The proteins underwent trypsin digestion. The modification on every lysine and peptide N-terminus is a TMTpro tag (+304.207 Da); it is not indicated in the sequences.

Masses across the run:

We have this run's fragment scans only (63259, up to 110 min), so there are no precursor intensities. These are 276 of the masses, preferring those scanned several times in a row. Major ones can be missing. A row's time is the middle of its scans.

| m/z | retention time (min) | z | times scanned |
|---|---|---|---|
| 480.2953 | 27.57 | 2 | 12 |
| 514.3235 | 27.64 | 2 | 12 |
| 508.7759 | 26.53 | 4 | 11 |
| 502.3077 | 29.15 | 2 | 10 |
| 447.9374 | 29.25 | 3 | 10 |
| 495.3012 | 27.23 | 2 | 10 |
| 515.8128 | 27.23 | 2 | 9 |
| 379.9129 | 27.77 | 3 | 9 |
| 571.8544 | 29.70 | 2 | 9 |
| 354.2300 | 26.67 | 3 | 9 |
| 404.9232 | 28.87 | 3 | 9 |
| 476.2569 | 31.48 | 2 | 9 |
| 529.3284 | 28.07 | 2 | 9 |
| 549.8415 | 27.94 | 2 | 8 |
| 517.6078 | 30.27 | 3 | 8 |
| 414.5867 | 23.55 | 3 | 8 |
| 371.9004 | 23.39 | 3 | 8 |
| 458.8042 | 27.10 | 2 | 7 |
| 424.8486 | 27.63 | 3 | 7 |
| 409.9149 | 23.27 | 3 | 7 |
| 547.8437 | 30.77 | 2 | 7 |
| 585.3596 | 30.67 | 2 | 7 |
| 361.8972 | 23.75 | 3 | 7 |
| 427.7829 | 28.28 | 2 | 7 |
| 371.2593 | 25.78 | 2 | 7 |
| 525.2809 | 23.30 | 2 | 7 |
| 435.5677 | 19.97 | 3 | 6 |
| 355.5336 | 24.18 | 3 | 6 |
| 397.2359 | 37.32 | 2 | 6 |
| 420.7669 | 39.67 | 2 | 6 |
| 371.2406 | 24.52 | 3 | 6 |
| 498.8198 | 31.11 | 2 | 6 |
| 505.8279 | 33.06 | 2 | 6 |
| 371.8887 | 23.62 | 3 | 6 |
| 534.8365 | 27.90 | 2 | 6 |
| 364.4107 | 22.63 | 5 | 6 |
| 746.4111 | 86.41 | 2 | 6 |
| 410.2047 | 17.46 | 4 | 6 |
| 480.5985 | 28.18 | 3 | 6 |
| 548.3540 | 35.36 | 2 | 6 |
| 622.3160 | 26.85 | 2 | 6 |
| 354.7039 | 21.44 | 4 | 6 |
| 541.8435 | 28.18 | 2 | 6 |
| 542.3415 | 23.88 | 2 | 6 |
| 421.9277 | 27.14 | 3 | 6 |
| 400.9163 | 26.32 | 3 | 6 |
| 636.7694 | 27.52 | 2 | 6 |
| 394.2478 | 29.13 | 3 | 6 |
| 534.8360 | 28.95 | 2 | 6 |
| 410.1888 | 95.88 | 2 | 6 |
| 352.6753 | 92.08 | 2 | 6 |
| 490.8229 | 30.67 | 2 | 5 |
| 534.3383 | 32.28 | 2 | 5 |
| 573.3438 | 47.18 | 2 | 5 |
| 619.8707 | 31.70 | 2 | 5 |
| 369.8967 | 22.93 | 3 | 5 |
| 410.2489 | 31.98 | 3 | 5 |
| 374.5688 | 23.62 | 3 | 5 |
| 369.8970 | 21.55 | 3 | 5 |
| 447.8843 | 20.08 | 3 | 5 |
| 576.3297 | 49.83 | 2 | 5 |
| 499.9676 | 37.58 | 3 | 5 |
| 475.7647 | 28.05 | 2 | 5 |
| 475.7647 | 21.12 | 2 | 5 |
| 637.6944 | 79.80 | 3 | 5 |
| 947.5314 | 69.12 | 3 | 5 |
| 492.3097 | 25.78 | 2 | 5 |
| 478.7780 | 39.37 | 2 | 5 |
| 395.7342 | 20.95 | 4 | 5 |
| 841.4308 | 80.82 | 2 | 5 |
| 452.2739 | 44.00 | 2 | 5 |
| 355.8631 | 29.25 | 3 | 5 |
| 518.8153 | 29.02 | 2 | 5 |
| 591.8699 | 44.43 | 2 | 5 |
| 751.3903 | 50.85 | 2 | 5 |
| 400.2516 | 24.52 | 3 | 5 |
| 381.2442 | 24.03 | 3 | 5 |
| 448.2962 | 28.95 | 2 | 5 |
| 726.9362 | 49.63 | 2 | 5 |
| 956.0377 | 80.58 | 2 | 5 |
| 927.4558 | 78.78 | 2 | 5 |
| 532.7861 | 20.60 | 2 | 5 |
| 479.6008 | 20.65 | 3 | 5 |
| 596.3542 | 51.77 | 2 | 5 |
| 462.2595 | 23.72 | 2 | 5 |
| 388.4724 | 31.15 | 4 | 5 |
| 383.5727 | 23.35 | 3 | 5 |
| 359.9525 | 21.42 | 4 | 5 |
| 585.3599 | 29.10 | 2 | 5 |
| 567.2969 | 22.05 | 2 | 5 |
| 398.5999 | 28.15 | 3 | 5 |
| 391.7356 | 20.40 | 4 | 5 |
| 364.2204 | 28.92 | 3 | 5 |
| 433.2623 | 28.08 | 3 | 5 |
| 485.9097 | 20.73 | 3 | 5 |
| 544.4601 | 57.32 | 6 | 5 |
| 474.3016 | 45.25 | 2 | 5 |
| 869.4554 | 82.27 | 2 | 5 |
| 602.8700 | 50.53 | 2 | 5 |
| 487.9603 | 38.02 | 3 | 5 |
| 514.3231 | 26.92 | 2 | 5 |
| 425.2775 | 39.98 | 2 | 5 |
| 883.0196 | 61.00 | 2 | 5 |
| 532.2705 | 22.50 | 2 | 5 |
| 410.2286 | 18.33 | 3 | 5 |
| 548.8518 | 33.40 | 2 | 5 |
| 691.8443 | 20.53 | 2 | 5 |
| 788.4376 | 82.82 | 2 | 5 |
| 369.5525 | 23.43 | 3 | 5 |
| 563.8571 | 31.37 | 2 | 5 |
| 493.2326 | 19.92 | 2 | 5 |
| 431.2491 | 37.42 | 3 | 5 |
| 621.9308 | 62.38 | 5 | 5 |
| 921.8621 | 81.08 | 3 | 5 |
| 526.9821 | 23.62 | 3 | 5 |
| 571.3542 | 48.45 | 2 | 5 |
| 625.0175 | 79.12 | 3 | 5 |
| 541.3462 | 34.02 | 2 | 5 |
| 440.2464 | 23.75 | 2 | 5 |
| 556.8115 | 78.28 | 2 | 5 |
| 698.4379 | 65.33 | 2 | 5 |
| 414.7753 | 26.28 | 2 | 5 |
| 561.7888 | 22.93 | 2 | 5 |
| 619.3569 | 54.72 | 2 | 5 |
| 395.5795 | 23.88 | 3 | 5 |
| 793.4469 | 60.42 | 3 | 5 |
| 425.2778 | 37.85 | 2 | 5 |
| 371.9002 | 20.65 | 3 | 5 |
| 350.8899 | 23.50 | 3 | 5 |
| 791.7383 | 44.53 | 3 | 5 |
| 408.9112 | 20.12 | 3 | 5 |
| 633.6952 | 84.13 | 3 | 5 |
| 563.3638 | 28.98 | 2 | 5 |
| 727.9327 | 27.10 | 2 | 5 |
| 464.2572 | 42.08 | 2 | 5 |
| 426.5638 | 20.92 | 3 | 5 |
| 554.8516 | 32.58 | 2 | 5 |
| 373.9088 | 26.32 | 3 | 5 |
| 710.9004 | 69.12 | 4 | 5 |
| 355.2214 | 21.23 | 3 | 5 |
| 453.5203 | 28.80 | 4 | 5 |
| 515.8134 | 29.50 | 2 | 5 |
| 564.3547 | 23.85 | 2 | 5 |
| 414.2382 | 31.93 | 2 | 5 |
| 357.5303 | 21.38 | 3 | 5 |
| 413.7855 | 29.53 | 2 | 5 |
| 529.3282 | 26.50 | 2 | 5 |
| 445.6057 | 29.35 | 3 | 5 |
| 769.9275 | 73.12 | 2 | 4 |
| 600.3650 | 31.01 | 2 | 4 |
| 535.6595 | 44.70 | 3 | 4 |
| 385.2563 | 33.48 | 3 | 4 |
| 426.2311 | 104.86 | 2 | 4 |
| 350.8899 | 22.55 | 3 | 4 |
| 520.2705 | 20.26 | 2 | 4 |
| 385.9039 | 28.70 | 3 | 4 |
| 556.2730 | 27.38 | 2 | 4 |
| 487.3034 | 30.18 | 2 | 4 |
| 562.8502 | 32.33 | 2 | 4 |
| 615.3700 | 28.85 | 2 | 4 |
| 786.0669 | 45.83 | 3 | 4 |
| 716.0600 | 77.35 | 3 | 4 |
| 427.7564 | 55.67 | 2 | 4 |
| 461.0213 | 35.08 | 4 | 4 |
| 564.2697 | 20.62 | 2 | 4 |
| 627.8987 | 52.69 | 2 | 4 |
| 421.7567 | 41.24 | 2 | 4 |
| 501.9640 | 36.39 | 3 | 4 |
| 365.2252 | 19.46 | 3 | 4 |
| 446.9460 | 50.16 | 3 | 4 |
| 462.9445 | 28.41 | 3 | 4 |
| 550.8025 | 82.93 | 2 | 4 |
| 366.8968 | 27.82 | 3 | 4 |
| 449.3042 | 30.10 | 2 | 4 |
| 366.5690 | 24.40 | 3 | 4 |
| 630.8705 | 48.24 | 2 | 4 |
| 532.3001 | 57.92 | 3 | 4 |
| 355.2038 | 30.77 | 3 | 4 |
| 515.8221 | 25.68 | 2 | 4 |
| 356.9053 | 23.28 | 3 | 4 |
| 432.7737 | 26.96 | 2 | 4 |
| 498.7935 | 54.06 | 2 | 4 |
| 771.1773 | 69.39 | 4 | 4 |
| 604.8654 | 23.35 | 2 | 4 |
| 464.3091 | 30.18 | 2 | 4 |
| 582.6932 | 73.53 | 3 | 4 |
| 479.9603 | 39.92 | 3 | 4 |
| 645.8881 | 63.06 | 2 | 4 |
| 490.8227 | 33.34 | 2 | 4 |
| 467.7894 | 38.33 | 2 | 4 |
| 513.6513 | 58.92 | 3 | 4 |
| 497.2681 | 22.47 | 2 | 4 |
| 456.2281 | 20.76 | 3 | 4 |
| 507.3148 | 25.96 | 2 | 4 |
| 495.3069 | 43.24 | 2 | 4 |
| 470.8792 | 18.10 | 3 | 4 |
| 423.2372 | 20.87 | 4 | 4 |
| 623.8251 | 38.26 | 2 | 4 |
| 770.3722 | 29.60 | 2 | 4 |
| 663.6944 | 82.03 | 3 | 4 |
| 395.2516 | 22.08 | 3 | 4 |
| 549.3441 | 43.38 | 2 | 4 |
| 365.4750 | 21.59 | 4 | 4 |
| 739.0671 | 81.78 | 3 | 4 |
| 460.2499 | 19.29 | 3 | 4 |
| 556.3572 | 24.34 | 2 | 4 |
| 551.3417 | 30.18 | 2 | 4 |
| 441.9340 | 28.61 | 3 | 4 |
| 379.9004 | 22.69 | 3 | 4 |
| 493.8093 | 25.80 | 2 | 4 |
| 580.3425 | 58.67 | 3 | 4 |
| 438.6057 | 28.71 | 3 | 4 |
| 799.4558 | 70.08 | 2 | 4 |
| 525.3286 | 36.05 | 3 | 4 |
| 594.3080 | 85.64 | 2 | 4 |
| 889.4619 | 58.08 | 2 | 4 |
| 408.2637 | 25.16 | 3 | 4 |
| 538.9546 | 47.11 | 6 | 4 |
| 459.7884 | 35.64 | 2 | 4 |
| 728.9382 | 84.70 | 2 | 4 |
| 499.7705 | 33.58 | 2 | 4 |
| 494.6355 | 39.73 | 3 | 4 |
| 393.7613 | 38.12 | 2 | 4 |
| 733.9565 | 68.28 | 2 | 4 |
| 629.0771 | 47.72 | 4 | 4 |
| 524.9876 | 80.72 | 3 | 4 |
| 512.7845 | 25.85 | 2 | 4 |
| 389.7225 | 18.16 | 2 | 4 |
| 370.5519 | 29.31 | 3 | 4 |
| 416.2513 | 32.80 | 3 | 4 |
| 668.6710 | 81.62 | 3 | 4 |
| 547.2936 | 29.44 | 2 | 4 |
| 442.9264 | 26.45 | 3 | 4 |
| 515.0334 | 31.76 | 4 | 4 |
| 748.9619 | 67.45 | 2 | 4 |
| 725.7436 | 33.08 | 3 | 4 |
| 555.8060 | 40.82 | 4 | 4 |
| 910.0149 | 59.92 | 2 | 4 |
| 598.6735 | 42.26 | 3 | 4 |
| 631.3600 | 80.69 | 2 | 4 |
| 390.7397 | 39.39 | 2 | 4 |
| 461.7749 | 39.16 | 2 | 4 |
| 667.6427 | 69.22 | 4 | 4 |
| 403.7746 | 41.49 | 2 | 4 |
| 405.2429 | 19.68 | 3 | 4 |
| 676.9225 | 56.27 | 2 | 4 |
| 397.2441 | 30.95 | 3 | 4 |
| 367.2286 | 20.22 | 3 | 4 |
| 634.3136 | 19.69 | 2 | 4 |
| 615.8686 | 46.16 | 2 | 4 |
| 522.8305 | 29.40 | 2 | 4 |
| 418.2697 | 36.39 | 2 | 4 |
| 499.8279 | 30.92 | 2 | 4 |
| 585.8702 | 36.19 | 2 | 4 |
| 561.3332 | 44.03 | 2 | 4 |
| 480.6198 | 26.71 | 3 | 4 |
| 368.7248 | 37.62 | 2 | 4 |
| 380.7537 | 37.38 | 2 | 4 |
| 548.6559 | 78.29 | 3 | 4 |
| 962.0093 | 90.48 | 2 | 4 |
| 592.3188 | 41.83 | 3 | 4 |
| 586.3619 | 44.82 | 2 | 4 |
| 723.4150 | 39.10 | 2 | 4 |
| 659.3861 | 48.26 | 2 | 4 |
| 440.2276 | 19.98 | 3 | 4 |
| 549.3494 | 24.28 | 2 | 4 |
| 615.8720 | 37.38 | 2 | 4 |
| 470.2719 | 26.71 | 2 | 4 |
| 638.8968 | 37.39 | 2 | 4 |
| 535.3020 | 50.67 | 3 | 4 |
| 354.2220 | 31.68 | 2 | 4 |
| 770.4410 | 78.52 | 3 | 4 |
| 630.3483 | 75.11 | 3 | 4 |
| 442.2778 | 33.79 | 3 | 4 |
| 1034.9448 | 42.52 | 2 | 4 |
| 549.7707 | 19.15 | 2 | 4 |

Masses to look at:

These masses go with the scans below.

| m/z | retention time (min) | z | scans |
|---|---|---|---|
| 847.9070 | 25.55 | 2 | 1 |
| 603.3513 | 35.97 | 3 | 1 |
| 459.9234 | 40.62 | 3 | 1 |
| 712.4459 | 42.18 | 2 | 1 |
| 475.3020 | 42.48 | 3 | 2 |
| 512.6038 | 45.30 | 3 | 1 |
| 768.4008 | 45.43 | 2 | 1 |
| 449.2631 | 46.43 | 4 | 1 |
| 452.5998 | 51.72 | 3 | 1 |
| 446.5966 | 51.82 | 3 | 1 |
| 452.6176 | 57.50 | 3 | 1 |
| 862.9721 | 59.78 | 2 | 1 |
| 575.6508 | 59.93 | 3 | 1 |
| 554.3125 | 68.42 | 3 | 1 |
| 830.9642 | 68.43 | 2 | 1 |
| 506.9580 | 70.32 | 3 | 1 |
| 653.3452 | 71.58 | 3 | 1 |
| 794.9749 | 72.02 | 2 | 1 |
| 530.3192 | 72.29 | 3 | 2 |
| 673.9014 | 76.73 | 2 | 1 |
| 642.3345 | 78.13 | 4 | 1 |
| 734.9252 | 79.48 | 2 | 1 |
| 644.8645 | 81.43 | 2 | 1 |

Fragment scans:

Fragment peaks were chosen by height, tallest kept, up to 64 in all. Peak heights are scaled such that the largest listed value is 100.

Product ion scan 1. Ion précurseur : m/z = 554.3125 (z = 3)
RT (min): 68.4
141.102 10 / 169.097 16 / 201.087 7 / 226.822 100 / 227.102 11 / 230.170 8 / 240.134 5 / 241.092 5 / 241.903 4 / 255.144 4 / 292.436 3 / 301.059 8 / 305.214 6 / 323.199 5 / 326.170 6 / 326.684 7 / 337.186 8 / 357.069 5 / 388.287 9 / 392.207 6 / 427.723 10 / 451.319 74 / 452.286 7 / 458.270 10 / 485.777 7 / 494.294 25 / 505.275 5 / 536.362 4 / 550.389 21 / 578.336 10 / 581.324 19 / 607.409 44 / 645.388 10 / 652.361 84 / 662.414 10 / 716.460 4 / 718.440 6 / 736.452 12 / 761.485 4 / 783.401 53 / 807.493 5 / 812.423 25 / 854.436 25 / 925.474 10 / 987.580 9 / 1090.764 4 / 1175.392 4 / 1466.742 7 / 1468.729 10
Ion assignments: {"201.087": "int(Q[+0.9840]A)", "305.214": "cleaved tag", "451.319": "y1", "452.286": "b1", "550.389": "y2", "581.324": "b2", "607.409": "y3", "652.361": "b3", "718.440": "y4-H2O", "736.452": "y4", "783.401": "b4", "807.493": "y5", "854.436": "b5", "925.474": "b6"}
Peptide: FQ[+0.9840]AMAAEGVK (very high, 99%)

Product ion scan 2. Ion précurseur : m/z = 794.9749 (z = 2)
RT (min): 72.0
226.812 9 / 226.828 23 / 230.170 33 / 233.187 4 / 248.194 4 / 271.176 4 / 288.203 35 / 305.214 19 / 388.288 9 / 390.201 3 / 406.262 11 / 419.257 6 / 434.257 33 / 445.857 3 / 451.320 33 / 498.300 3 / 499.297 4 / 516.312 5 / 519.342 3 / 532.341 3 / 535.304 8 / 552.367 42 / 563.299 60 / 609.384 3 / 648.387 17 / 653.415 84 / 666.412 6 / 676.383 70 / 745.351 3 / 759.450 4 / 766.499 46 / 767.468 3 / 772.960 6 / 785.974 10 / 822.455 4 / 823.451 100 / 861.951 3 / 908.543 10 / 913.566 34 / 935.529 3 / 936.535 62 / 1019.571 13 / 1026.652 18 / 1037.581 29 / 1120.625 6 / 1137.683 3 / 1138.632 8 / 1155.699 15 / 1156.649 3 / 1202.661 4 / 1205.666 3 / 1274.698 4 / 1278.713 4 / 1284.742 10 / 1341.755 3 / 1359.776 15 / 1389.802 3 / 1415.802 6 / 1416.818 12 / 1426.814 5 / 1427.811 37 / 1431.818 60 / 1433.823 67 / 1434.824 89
Ion assignments: {"305.214": "cleaved tag", "390.201": "int(ELF)", "406.262": "a1", "434.257": "b1", "451.320": "y1", "535.304": "a2", "552.367": "y2", "563.299": "b2", "648.387": "a3", "653.415": "y3", "676.383": "b3", "766.499": "y4", "785.974": "prec-H2O++", "823.451": "b4", "908.543": "a5", "913.566": "y5", "936.535": "b5", "1019.571": "b6-H2O", "1026.652": "y6", "1037.581": "b6", "1120.625": "b7-H2O", "1137.683": "y7-H2O", "1138.632": "b7", "1155.699": "y7"}
Peptide: EELFITTK (very high, 99%)

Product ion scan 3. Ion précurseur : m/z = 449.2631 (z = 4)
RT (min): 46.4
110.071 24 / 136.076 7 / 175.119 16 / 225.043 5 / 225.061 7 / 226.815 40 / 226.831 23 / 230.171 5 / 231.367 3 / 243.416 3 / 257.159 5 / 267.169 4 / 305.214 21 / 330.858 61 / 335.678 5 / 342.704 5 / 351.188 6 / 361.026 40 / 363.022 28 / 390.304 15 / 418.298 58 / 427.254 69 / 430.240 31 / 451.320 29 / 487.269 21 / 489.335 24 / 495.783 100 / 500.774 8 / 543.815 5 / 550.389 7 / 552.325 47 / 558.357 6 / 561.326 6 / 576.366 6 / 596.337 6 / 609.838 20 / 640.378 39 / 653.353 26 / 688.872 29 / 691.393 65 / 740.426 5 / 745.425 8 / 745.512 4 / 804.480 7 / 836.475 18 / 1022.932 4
Ion assignments: {"110.071": "Imm-H", "175.119": "y1", "305.214": "cleaved tag", "330.858": "y9+++", "351.188": "int(HGR)", "390.304": "a1", "418.298": "b1", "427.254": "y8++", "430.240": "y4", "487.269": "y9-NH3++", "489.335": "b2", "495.783": "y9++", "543.815": "y10-NH3++", "552.325": "y10++", "558.357": "b3-H2O", "576.366": "b3", "609.838": "y11++", "640.378": "y6", "653.353": "y12++", "688.872": "y13++", "691.393": "b4", "804.480": "b5", "836.475": "y8-NH3"}
Peptide: LASDIHGRPLPSAR (very high, 99%)

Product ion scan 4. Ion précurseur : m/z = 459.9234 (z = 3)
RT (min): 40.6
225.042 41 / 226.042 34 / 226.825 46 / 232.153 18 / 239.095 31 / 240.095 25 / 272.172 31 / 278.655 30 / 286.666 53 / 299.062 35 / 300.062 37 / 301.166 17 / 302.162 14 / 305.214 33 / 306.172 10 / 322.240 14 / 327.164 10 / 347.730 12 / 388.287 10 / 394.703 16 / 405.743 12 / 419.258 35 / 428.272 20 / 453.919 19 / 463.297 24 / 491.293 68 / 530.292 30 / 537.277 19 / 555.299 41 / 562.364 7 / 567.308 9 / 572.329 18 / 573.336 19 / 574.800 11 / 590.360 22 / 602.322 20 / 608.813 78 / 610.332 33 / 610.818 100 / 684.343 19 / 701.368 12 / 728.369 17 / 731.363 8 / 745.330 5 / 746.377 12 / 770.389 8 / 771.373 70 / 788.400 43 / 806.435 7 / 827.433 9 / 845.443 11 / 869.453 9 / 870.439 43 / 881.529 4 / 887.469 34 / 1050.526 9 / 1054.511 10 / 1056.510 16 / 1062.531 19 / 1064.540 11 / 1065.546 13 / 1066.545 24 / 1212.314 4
Ion assignments: {"272.172": "y2", "286.666": "y5++", "305.214": "cleaved tag", "394.703": "y7++", "428.272": "y3", "453.919": "prec-H2O+++", "463.297": "a1", "491.293": "b1", "555.299": "y5-NH3", "562.364": "a2", "572.329": "y5", "590.360": "b2", "602.322": "b8++", "684.343": "y6-NH3", "701.368": "y6", "770.389": "y7-H2O", "771.373": "y7-NH3", "788.400": "y7", "806.435": "b4", "845.443": "b5-H2O", "869.453": "y8-H2O", "870.439": "y8-NH3", "887.469": "y8"}
Peptide: WVSEGSRPR (very high, 99%)

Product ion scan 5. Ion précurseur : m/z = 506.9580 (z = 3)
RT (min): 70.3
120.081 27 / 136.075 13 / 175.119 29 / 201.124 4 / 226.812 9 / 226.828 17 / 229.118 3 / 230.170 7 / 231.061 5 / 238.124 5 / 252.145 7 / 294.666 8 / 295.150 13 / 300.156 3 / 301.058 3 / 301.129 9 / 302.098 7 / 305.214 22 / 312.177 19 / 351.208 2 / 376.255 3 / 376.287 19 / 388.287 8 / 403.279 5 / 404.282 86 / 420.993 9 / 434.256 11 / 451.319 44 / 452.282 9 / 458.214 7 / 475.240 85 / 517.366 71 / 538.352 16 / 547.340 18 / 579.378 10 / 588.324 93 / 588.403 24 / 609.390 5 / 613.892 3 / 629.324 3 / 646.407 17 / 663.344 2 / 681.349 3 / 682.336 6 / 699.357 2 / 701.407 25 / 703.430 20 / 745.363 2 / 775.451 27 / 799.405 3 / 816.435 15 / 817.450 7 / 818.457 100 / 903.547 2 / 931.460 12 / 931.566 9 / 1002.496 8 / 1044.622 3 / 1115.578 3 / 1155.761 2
Ion assignments: {"136.075": "Imm-Y", "175.119": "y1", "201.124": "int(DI-CO)", "229.118": "int(DI)", "231.061": "int(DD)", "238.124": "y3++", "294.666": "y4++", "295.150": "y2-NH3", "300.156": "int(LAD)", "301.129": "int(YH)", "302.098": "int(ADD)", "305.214": "cleaved tag", "312.177": "y2", "351.208": "y5++", "376.287": "a1", "404.282": "b1", "458.214": "y3-NH3", "475.240": "y3", "517.366": "b2", "588.324": "y4", "588.403": "b3", "701.407": "y5", "703.430": "b4", "799.405": "y6-NH3", "816.435": "y6", "818.457": "b5", "931.460": "y7", "1002.496": "y8", "1044.622": "b7", "1115.578": "y9"}
Peptide: VLADDILYHR (very high, 99%)

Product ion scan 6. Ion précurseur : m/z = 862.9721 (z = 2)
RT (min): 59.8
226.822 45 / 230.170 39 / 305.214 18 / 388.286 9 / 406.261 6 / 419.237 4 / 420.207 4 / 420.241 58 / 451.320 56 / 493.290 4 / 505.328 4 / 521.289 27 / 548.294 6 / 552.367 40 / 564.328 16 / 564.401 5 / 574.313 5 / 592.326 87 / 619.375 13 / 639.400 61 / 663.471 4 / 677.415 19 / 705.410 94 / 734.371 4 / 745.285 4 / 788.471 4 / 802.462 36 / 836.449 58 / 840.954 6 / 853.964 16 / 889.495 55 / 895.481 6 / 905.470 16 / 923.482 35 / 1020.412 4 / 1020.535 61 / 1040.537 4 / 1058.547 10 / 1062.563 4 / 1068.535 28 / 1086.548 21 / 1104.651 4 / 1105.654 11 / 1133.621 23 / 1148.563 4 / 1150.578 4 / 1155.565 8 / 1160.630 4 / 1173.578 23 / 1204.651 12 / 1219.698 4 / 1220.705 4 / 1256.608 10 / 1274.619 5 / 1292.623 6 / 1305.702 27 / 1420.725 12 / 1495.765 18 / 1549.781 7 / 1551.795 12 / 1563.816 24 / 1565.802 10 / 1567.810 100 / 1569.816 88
Ion assignments: {"305.214": "cleaved tag", "420.241": "b1", "451.320": "y1", "493.290": "a2", "521.289": "b2", "552.367": "y2", "564.328": "a3", "574.313": "b3-H2O", "592.326": "b3", "639.400": "y3", "677.415": "a4", "705.410": "b4", "802.462": "y4", "836.449": "b5", "853.964": "prec-H2O++", "889.495": "y5", "905.470": "b6-H2O", "923.482": "b6", "1020.535": "y6", "1058.547": "a7", "1068.535": "b7-H2O", "1086.548": "b7", "1133.621": "y7", "1155.565": "b8-H2O", "1173.578": "b8", "1204.651": "y8", "1256.608": "b9-H2O", "1274.619": "b9", "1305.702": "y9"}
Peptide: DTAIMSYSTK (very high, 99%)

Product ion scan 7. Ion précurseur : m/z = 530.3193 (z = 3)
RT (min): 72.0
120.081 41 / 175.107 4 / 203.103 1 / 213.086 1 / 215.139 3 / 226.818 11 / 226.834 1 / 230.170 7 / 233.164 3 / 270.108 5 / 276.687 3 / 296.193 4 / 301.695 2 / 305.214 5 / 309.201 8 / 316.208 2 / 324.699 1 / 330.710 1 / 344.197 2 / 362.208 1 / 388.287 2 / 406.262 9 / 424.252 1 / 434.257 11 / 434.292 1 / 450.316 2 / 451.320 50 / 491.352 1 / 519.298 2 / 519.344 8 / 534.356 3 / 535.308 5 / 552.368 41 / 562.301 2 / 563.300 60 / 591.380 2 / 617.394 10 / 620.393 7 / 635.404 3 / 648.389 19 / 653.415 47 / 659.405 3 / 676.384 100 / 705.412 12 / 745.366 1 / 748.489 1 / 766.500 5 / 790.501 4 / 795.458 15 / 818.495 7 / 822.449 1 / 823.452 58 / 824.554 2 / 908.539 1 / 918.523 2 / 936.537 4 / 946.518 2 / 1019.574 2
Same neutral mass as scan 2, in a different charge state and at about the same time. Shared peaks include that scan's b2, b3, b4, b5, y1, y2, y3 and y4.
Ion assignments: {"120.081": "Imm-F", "175.107": "int(TT-CO)", "203.103": "int(TT)", "215.139": "int(IT)", "276.687": "y2++", "305.214": "cleaved tag", "344.197": "int(FIT-H2O)", "362.208": "int(FIT)", "406.262": "a1", "434.257": "b1", "434.292": "y1-NH3", "451.320": "y1", "534.356": "y2-H2O", "535.308": "a2", "552.368": "y2", "563.300": "b2", "635.404": "y3-H2O", "648.389": "a3", "653.415": "y3", "676.384": "b3", "748.489": "y4-H2O", "766.500": "y4", "795.458": "a4", "823.452": "b4", "908.539": "a5", "918.523": "b5-H2O", "936.537": "b5", "1019.574": "b6-H2O"}
Peptide: EELFITTK (very high, 99%)

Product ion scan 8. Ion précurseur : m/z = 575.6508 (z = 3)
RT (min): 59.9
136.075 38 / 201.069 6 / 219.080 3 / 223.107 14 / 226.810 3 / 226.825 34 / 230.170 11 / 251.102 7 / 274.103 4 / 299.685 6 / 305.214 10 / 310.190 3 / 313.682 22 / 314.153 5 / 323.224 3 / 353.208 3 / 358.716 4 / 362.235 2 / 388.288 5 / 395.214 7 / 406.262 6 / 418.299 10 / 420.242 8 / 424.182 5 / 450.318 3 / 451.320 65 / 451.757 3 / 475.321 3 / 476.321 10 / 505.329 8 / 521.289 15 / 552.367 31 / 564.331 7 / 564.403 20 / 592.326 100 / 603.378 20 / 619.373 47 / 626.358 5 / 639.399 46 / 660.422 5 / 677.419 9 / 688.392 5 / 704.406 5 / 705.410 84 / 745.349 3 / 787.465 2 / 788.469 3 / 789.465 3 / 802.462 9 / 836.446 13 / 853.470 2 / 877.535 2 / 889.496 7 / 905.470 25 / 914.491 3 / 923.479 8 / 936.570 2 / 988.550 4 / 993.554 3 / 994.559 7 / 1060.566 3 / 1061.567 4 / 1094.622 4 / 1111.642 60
The same neutral mass as scan 6, at another charge and at about the same time. Recurring here: scan 6's b4, b5, b6, y1, y2, y3, y4 and y5.
Ion assignments: {"136.075": "Imm-Y", "201.069": "int(MS-H2O)", "219.080": "int(MS)", "223.107": "int(SY-CO)", "251.102": "int(SY)", "305.214": "cleaved tag", "420.242": "b1", "451.320": "y1", "521.289": "b2", "552.367": "y2", "564.331": "a3", "592.326": "b3", "639.399": "y3", "677.419": "a4", "705.410": "b4", "802.462": "y4", "836.446": "b5", "889.496": "y5", "905.470": "b6-H2O", "923.479": "b6"}
Peptide: DTAIMSYSTK (very high, 99%)

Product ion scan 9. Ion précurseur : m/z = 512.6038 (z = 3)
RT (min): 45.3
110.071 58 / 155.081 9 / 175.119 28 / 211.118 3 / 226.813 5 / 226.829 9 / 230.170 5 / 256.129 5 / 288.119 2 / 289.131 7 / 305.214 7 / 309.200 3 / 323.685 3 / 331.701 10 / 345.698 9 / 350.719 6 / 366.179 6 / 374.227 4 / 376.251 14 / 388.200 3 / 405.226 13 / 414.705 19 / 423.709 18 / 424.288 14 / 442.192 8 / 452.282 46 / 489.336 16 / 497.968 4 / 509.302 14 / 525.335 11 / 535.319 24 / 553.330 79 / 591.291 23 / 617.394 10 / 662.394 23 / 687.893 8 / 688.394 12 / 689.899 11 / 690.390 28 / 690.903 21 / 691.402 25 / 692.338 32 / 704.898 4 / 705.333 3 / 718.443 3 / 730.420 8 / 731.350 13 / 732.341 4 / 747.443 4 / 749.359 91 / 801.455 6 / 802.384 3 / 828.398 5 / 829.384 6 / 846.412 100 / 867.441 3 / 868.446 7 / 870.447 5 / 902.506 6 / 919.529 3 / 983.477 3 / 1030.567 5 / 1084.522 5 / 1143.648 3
Ion assignments: {"110.071": "Imm-H", "155.081": "int(PG)", "175.119": "y1", "256.129": "int(PGT)", "288.119": "int(TGE)", "289.131": "y2-NH3", "305.214": "cleaved tag", "345.698": "b3++", "366.179": "y7-H2O++", "388.200": "y3-NH3", "405.226": "y3", "414.705": "y8-H2O++", "423.709": "y8++", "424.288": "a1", "442.192": "int(PGTGE)", "452.282": "b1", "525.335": "a2", "535.319": "b2-H2O", "553.330": "b2", "591.291": "y5", "662.394": "a3", "690.390": "b3", "692.338": "y6", "731.350": "y7-H2O", "749.359": "y7", "828.398": "y8-H2O", "829.384": "y8-NH3", "846.412": "y8", "983.477": "y9", "1084.522": "y10"}
Peptide: FTHPGTGEVMR (very high, 99%)
Probable second peptide in the scan: AIQTATTITRR (3+, m/z 512.64): b2 489.336, b3 617.394, b4 718.443, y6 747.443, y8 919.529

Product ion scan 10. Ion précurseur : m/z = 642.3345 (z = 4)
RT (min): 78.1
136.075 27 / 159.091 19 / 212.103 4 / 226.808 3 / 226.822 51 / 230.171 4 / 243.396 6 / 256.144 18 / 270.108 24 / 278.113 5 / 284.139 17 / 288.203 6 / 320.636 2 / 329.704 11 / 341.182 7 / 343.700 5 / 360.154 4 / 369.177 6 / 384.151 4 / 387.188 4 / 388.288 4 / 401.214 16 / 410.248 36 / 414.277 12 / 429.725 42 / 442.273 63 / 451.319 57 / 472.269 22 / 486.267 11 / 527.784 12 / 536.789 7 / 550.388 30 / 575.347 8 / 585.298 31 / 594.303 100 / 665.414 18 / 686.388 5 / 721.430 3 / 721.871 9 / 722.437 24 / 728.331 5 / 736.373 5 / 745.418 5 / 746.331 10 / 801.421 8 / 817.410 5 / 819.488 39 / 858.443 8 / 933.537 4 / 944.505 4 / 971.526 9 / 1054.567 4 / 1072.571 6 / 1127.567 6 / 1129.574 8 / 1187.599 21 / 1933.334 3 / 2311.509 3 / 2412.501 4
Ion assignments: {"136.075": "Imm-Y", "159.091": "Imm-W", "212.103": "int(NP)", "256.144": "int(PW-CO)", "270.108": "int(PGD)", "278.113": "int(YN)", "284.139": "int(PW)", "343.700": "b3++", "360.154": "int(PFD)", "369.177": "int(PGDV)", "384.151": "int(NPGD)", "387.188": "int(DGIT)", "401.214": "b4++", "410.248": "y5++", "414.277": "a1", "429.725": "b5++", "442.273": "b1", "451.319": "y1", "486.267": "b6++", "527.784": "b7-H2O++", "536.789": "b7++", "550.388": "y2", "585.298": "b8-H2O++", "594.303": "b8++", "665.414": "y3", "686.388": "b3", "722.437": "y4", "801.421": "b4", "819.488": "y5", "858.443": "b5", "933.537": "y6", "971.526": "b6", "1054.567": "b7-H2O", "1072.571": "b7", "1187.599": "b8"}
Peptide: HPFDGITDPWYNPGDVK (very high, 99%)

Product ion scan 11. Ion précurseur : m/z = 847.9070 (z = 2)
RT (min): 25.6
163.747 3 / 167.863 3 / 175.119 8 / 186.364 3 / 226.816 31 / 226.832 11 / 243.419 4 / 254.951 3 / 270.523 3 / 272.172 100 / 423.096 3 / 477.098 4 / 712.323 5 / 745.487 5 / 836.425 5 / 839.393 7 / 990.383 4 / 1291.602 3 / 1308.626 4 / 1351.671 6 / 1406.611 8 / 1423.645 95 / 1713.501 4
Ion assignments: {"175.119": "y1", "272.172": "y2", "712.323": "b9++", "836.425": "b4", "839.393": "prec-NH3++", "1308.626": "b8", "1406.611": "b9-NH3", "1423.645": "b9"}
Peptide: EMRDQSQEDPR (high, 90%)

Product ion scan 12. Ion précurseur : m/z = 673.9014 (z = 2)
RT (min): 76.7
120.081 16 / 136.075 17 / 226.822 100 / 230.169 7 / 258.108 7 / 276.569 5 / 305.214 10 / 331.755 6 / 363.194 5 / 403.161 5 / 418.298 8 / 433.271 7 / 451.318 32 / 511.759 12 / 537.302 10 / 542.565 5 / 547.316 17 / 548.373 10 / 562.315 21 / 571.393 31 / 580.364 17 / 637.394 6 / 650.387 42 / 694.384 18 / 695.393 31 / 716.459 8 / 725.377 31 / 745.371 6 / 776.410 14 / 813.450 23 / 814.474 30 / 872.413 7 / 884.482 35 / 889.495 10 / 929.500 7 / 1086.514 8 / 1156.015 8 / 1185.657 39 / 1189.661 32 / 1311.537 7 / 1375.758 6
Ion assignments: {"305.214": "cleaved tag", "418.298": "b1", "571.393": "y5", "776.410": "b5", "814.474": "y8", "889.495": "b6", "929.500": "y9"}
Peptide: LDAGDIIGIR (high, 90%)

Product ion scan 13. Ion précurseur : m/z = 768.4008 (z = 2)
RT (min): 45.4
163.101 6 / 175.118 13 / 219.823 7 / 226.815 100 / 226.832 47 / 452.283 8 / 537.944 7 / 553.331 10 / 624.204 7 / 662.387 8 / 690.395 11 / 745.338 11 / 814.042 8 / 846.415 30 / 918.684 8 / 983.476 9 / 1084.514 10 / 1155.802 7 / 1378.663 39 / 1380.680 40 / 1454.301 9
The same neutral mass as scan 9, at another charge and at about the same time. Shared peaks include that scan's b1, b2, b3, y1, y8, y9 and y10.
Ion assignments: {"175.118": "y1", "452.283": "b1", "553.331": "b2", "662.387": "a3", "690.395": "b3", "846.415": "y8", "983.476": "y9", "1084.514": "y10"}
Peptide: FTHPGTGEVMR (high, 90%)

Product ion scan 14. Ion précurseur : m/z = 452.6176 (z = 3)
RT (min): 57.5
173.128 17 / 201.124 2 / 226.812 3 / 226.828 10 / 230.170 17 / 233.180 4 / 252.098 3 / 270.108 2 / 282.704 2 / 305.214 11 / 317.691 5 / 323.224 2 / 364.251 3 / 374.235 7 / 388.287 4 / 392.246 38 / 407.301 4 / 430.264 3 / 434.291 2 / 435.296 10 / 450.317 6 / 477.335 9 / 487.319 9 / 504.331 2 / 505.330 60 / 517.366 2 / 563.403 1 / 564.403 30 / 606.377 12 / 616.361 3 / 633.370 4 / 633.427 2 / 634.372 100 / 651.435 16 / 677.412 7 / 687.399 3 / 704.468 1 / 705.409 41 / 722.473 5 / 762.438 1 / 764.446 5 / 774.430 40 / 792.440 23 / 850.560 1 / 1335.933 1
Ion assignments: {"173.128": "int(SI-CO)", "201.124": "int(SI)", "282.704": "y2++", "305.214": "cleaved tag", "364.251": "a1", "392.246": "b1", "434.291": "y1-NH3", "477.335": "a2", "487.319": "b2-H2O", "505.330": "b2", "564.403": "y2", "606.377": "a3", "616.361": "b3-H2O", "633.427": "y3-H2O", "634.372": "b3", "651.435": "y3", "677.412": "a4", "687.399": "b4-H2O", "704.468": "y4-H2O", "705.409": "b4", "722.473": "y4", "764.446": "a5", "774.430": "b5-H2O", "792.440": "b5"}
Peptide: SLEASIK (high, 95%)

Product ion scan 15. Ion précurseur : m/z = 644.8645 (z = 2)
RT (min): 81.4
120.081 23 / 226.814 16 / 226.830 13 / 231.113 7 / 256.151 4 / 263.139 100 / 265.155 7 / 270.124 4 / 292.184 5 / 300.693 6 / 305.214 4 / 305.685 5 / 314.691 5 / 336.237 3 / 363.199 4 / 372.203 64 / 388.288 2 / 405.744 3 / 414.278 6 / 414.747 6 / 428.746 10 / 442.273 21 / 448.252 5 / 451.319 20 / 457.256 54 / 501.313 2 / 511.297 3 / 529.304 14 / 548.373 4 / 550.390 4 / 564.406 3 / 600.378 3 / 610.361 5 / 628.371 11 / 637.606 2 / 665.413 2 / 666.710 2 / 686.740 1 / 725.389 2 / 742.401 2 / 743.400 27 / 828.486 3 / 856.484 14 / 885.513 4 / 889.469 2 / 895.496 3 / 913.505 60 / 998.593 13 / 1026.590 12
Ion assignments: {"120.081": "Imm-F", "263.139": "y2", "305.214": "cleaved tag", "363.199": "b4-H2O++", "372.203": "b4++", "414.278": "a1", "428.746": "b5++", "442.273": "b1", "448.252": "b6-H2O++", "457.256": "b6++", "501.313": "a2", "511.297": "b2-H2O", "529.304": "b2", "600.378": "a3", "610.361": "b3-H2O", "628.371": "b3", "725.389": "b4-H2O", "743.400": "b4", "828.486": "a5", "856.484": "b5", "885.513": "a6", "895.496": "b6-H2O", "913.505": "b6", "998.593": "a7", "1026.590": "b7"}
Peptide: HSVDLGIPF (very high, 99%)

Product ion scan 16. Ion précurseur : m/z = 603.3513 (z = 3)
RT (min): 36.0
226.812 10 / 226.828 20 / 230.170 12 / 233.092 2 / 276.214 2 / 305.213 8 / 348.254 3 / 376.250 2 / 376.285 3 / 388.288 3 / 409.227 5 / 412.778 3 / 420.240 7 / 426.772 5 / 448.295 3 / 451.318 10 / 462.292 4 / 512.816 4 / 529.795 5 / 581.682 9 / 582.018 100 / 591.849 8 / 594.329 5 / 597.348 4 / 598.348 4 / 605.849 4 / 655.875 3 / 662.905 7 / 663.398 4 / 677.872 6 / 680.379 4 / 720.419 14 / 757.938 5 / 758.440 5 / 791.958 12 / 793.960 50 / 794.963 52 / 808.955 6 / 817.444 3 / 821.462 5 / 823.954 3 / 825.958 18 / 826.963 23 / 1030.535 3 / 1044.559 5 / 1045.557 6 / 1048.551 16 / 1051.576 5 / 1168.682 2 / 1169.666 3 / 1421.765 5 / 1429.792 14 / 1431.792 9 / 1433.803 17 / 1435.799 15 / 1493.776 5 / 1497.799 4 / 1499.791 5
Ion assignments: {"305.213": "cleaved tag", "420.240": "b1", "426.772": "b2++", "451.318": "y1", "462.292": "b3++", "512.816": "b4++", "582.018": "prec-CH4SO+++", "597.348": "prec-H2O+++", "598.348": "y2", "605.849": "b6++", "663.398": "y3-CH4SO", "720.419": "y4-CH4SO", "821.462": "y5-CH4SO"}
Peptide: DKATGEM[+15.9949]K (high, 90%)

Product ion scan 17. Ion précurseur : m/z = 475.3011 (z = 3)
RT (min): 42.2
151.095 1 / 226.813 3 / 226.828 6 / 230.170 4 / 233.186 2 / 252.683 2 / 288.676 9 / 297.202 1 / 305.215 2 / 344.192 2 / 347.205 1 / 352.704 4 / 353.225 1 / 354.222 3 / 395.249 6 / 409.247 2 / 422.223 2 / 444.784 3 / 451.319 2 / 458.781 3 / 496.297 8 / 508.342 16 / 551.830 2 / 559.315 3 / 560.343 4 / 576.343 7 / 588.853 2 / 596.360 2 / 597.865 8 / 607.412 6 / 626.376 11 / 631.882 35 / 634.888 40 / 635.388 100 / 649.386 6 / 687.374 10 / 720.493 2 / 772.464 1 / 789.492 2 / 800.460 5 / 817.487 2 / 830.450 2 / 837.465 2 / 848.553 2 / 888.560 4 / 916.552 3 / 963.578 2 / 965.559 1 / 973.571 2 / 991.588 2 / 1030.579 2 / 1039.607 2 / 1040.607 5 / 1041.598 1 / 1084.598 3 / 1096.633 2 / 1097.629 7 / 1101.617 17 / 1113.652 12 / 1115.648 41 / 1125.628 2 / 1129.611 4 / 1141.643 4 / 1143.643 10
Ion assignments: {"288.676": "b2++", "305.215": "cleaved tag", "344.192": "b3-NH3++", "352.704": "b3++", "409.247": "b4++", "451.319": "y1", "458.781": "b5++", "508.342": "y2", "559.315": "b2-NH3", "576.343": "b2", "607.412": "y3", "687.374": "b3-NH3", "720.493": "y4", "789.492": "a4", "800.460": "b4-NH3", "817.487": "b4", "848.553": "y5", "888.560": "a5", "916.552": "b5", "963.578": "y6", "973.571": "b6"}
Peptide: RDQLVGK (very high, 99%)

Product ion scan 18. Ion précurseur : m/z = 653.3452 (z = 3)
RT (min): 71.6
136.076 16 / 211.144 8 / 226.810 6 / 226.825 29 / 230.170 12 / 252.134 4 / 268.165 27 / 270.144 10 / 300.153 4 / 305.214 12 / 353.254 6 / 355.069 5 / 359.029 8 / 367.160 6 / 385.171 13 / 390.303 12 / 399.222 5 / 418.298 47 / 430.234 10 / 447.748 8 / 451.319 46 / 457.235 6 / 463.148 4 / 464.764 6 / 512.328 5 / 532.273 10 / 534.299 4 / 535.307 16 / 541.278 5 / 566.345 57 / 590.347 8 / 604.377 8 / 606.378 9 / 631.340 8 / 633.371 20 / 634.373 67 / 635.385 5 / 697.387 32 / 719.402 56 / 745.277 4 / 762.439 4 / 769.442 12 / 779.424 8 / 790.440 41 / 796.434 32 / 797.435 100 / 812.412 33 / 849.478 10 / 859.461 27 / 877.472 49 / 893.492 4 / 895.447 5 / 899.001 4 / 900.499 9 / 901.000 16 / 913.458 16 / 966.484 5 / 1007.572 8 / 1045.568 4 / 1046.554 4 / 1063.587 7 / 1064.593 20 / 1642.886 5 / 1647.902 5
Ion assignments: {"252.134": "int(PAT-H2O)", "270.144": "int(PAT)", "305.214": "cleaved tag", "385.171": "int(PATN[+0.9840])", "390.303": "a1", "418.298": "b1", "451.319": "y1", "457.235": "y5++", "463.148": "int(TN[+0.9840]MD)", "532.273": "y7-H2O++", "541.278": "y7++", "566.345": "y2", "604.377": "b2", "697.387": "y3", "719.402": "b3", "790.440": "b4", "812.412": "y4", "849.478": "a5", "859.461": "b5-H2O", "877.472": "b5", "895.447": "y5-H2O", "913.458": "y5", "966.484": "y6-H2O", "1045.568": "b7"}
Peptide: IWDASPATN[+0.9840]MDK (very high, 99%)

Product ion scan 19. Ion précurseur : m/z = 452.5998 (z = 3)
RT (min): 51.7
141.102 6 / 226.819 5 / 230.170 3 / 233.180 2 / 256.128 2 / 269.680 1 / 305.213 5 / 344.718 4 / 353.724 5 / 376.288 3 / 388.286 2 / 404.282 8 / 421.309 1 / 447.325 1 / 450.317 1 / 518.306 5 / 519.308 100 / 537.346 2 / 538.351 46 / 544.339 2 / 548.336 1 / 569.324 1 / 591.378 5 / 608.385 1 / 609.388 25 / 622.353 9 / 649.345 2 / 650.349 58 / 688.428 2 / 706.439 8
Ion assignments: {"256.128": "int(PAS)", "269.680": "y2++", "305.213": "cleaved tag", "344.718": "y4-H2O++", "353.724": "y4++", "376.288": "a1", "404.282": "b1", "519.308": "b2", "538.351": "y2", "591.378": "y3-H2O", "609.388": "y3", "622.353": "a3", "650.349": "b3", "688.428": "y4-H2O", "706.439": "y4"}
Peptide: VDMPASK (very high, 99%)

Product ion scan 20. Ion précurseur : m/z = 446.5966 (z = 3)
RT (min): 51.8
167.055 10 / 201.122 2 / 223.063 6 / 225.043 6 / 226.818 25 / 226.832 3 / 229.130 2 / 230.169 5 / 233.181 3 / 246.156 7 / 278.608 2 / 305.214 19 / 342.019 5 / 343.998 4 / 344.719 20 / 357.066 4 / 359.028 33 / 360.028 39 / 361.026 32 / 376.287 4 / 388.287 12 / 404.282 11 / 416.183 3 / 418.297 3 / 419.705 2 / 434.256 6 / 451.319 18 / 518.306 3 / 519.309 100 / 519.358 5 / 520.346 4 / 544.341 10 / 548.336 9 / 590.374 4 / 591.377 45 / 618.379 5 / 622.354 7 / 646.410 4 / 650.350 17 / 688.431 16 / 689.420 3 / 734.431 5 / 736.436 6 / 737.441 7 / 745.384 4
Compared with scan 19, the neutral mass is about 18.01 Da lighter. Shared peaks include scan 19's b1, b2 and b3. Shifted by that mass, divided by the ion's charge: that scan's y2 to 520.346, y3 to 591.377, y4 to 688.431, y4++ to 344.719.
Ion assignments: {"305.214": "cleaved tag", "344.719": "y4++", "376.287": "a1", "404.282": "b1", "451.319": "y1", "519.309": "b2", "520.346": "y2", "591.377": "y3", "622.354": "a3", "650.350": "b3", "688.431": "y4"}
Peptide: VDMPAS[-18.0106]K (high, 90%)

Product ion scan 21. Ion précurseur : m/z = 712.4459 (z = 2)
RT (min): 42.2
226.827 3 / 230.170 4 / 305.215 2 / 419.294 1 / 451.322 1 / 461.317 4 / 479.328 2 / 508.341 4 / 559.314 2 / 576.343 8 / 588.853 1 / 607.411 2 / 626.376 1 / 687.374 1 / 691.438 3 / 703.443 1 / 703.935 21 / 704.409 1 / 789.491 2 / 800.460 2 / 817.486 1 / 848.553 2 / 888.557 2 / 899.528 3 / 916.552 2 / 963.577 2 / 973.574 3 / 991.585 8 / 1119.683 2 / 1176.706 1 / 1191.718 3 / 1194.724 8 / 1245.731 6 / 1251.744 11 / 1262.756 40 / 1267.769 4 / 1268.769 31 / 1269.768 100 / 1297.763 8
The same neutral mass as scan 17, in a different charge state and at about the same time. The peaks in common include that scan's b4, b5, b6, y1, y2, y3, y5 and y6.
Ion assignments: {"305.215": "cleaved tag", "451.322": "y1", "461.317": "b1", "508.341": "y2", "559.314": "b2-NH3", "576.343": "b2", "607.411": "y3", "687.374": "b3-NH3", "703.443": "prec-H2O++", "703.935": "prec-NH3++", "704.409": "b3", "789.491": "a4", "800.460": "b4-NH3", "817.486": "b4", "848.553": "y5", "888.557": "a5", "899.528": "b5-NH3", "916.552": "b5", "963.577": "y6", "973.574": "b6"}
Peptide: RDQLVGK (very high, 99%)

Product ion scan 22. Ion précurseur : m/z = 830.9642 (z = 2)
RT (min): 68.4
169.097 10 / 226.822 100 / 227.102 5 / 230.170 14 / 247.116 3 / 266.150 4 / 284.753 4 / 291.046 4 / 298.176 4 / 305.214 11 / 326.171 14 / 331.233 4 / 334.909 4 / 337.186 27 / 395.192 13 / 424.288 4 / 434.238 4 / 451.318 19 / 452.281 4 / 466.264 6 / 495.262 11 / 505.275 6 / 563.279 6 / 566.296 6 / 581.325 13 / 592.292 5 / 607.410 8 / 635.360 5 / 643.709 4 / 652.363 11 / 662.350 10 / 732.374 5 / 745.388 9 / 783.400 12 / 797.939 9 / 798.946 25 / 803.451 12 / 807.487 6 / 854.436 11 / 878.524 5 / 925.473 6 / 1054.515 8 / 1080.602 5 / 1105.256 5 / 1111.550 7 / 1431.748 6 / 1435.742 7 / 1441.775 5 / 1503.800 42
Same neutral mass as scan 1, at another charge and at about the same time. Shared peaks include that scan's b2, b3, b4, b5, b6, y1, y3 and y5.
Ion assignments: {"305.214": "cleaved tag", "424.288": "a1", "451.318": "y1", "452.281": "b1", "581.325": "b2", "607.410": "y3", "652.363": "b3", "783.400": "b4", "807.487": "y5", "854.436": "b5", "878.524": "y6", "925.473": "b6", "1054.515": "b7", "1080.602": "y8"}
Peptide: FQ[+0.9840]AMAAEGVK (very high, 99%)

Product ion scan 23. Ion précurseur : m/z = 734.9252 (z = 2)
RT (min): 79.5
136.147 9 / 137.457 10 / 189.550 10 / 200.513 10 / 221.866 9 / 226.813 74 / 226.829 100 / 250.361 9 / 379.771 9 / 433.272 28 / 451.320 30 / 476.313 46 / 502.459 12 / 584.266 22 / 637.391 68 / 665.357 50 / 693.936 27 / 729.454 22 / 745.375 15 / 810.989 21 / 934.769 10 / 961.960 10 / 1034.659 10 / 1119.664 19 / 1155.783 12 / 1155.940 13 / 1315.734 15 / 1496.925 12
Ion assignments: nothing assigned
Peptide: no reliable match

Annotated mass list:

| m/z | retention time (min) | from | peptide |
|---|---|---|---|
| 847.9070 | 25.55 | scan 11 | EMRDQSQEDPR |
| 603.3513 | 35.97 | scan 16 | DKATGEM[+15.9949]K |
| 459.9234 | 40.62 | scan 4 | WVSEGSRPR |
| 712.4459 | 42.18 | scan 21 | RDQLVGK |
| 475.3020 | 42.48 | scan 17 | RDQLVGK |
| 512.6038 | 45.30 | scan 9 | FTHPGTGEVMR |
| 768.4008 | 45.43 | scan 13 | FTHPGTGEVMR |
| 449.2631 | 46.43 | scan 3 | LASDIHGRPLPSAR |
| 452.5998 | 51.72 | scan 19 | VDMPASK |
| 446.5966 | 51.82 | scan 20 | VDMPAS[-18.0106]K |
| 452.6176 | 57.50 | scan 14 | SLEASIK |
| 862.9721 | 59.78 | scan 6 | DTAIMSYSTK |
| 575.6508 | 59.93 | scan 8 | DTAIMSYSTK |
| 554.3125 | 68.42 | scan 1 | FQ[+0.9840]AMAAEGVK |
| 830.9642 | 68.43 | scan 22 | FQ[+0.9840]AMAAEGVK |
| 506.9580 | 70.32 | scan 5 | VLADDILYHR |
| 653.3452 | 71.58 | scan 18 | IWDASPATN[+0.9840]MDK |
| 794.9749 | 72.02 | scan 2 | EELFITTK |
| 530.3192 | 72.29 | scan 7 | EELFITTK |
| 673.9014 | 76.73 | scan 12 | LDAGDIIGIR |
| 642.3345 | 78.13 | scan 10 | HPFDGITDPWYNPGDVK |
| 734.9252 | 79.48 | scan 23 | not assigned |
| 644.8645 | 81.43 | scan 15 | HSVDLGIPF |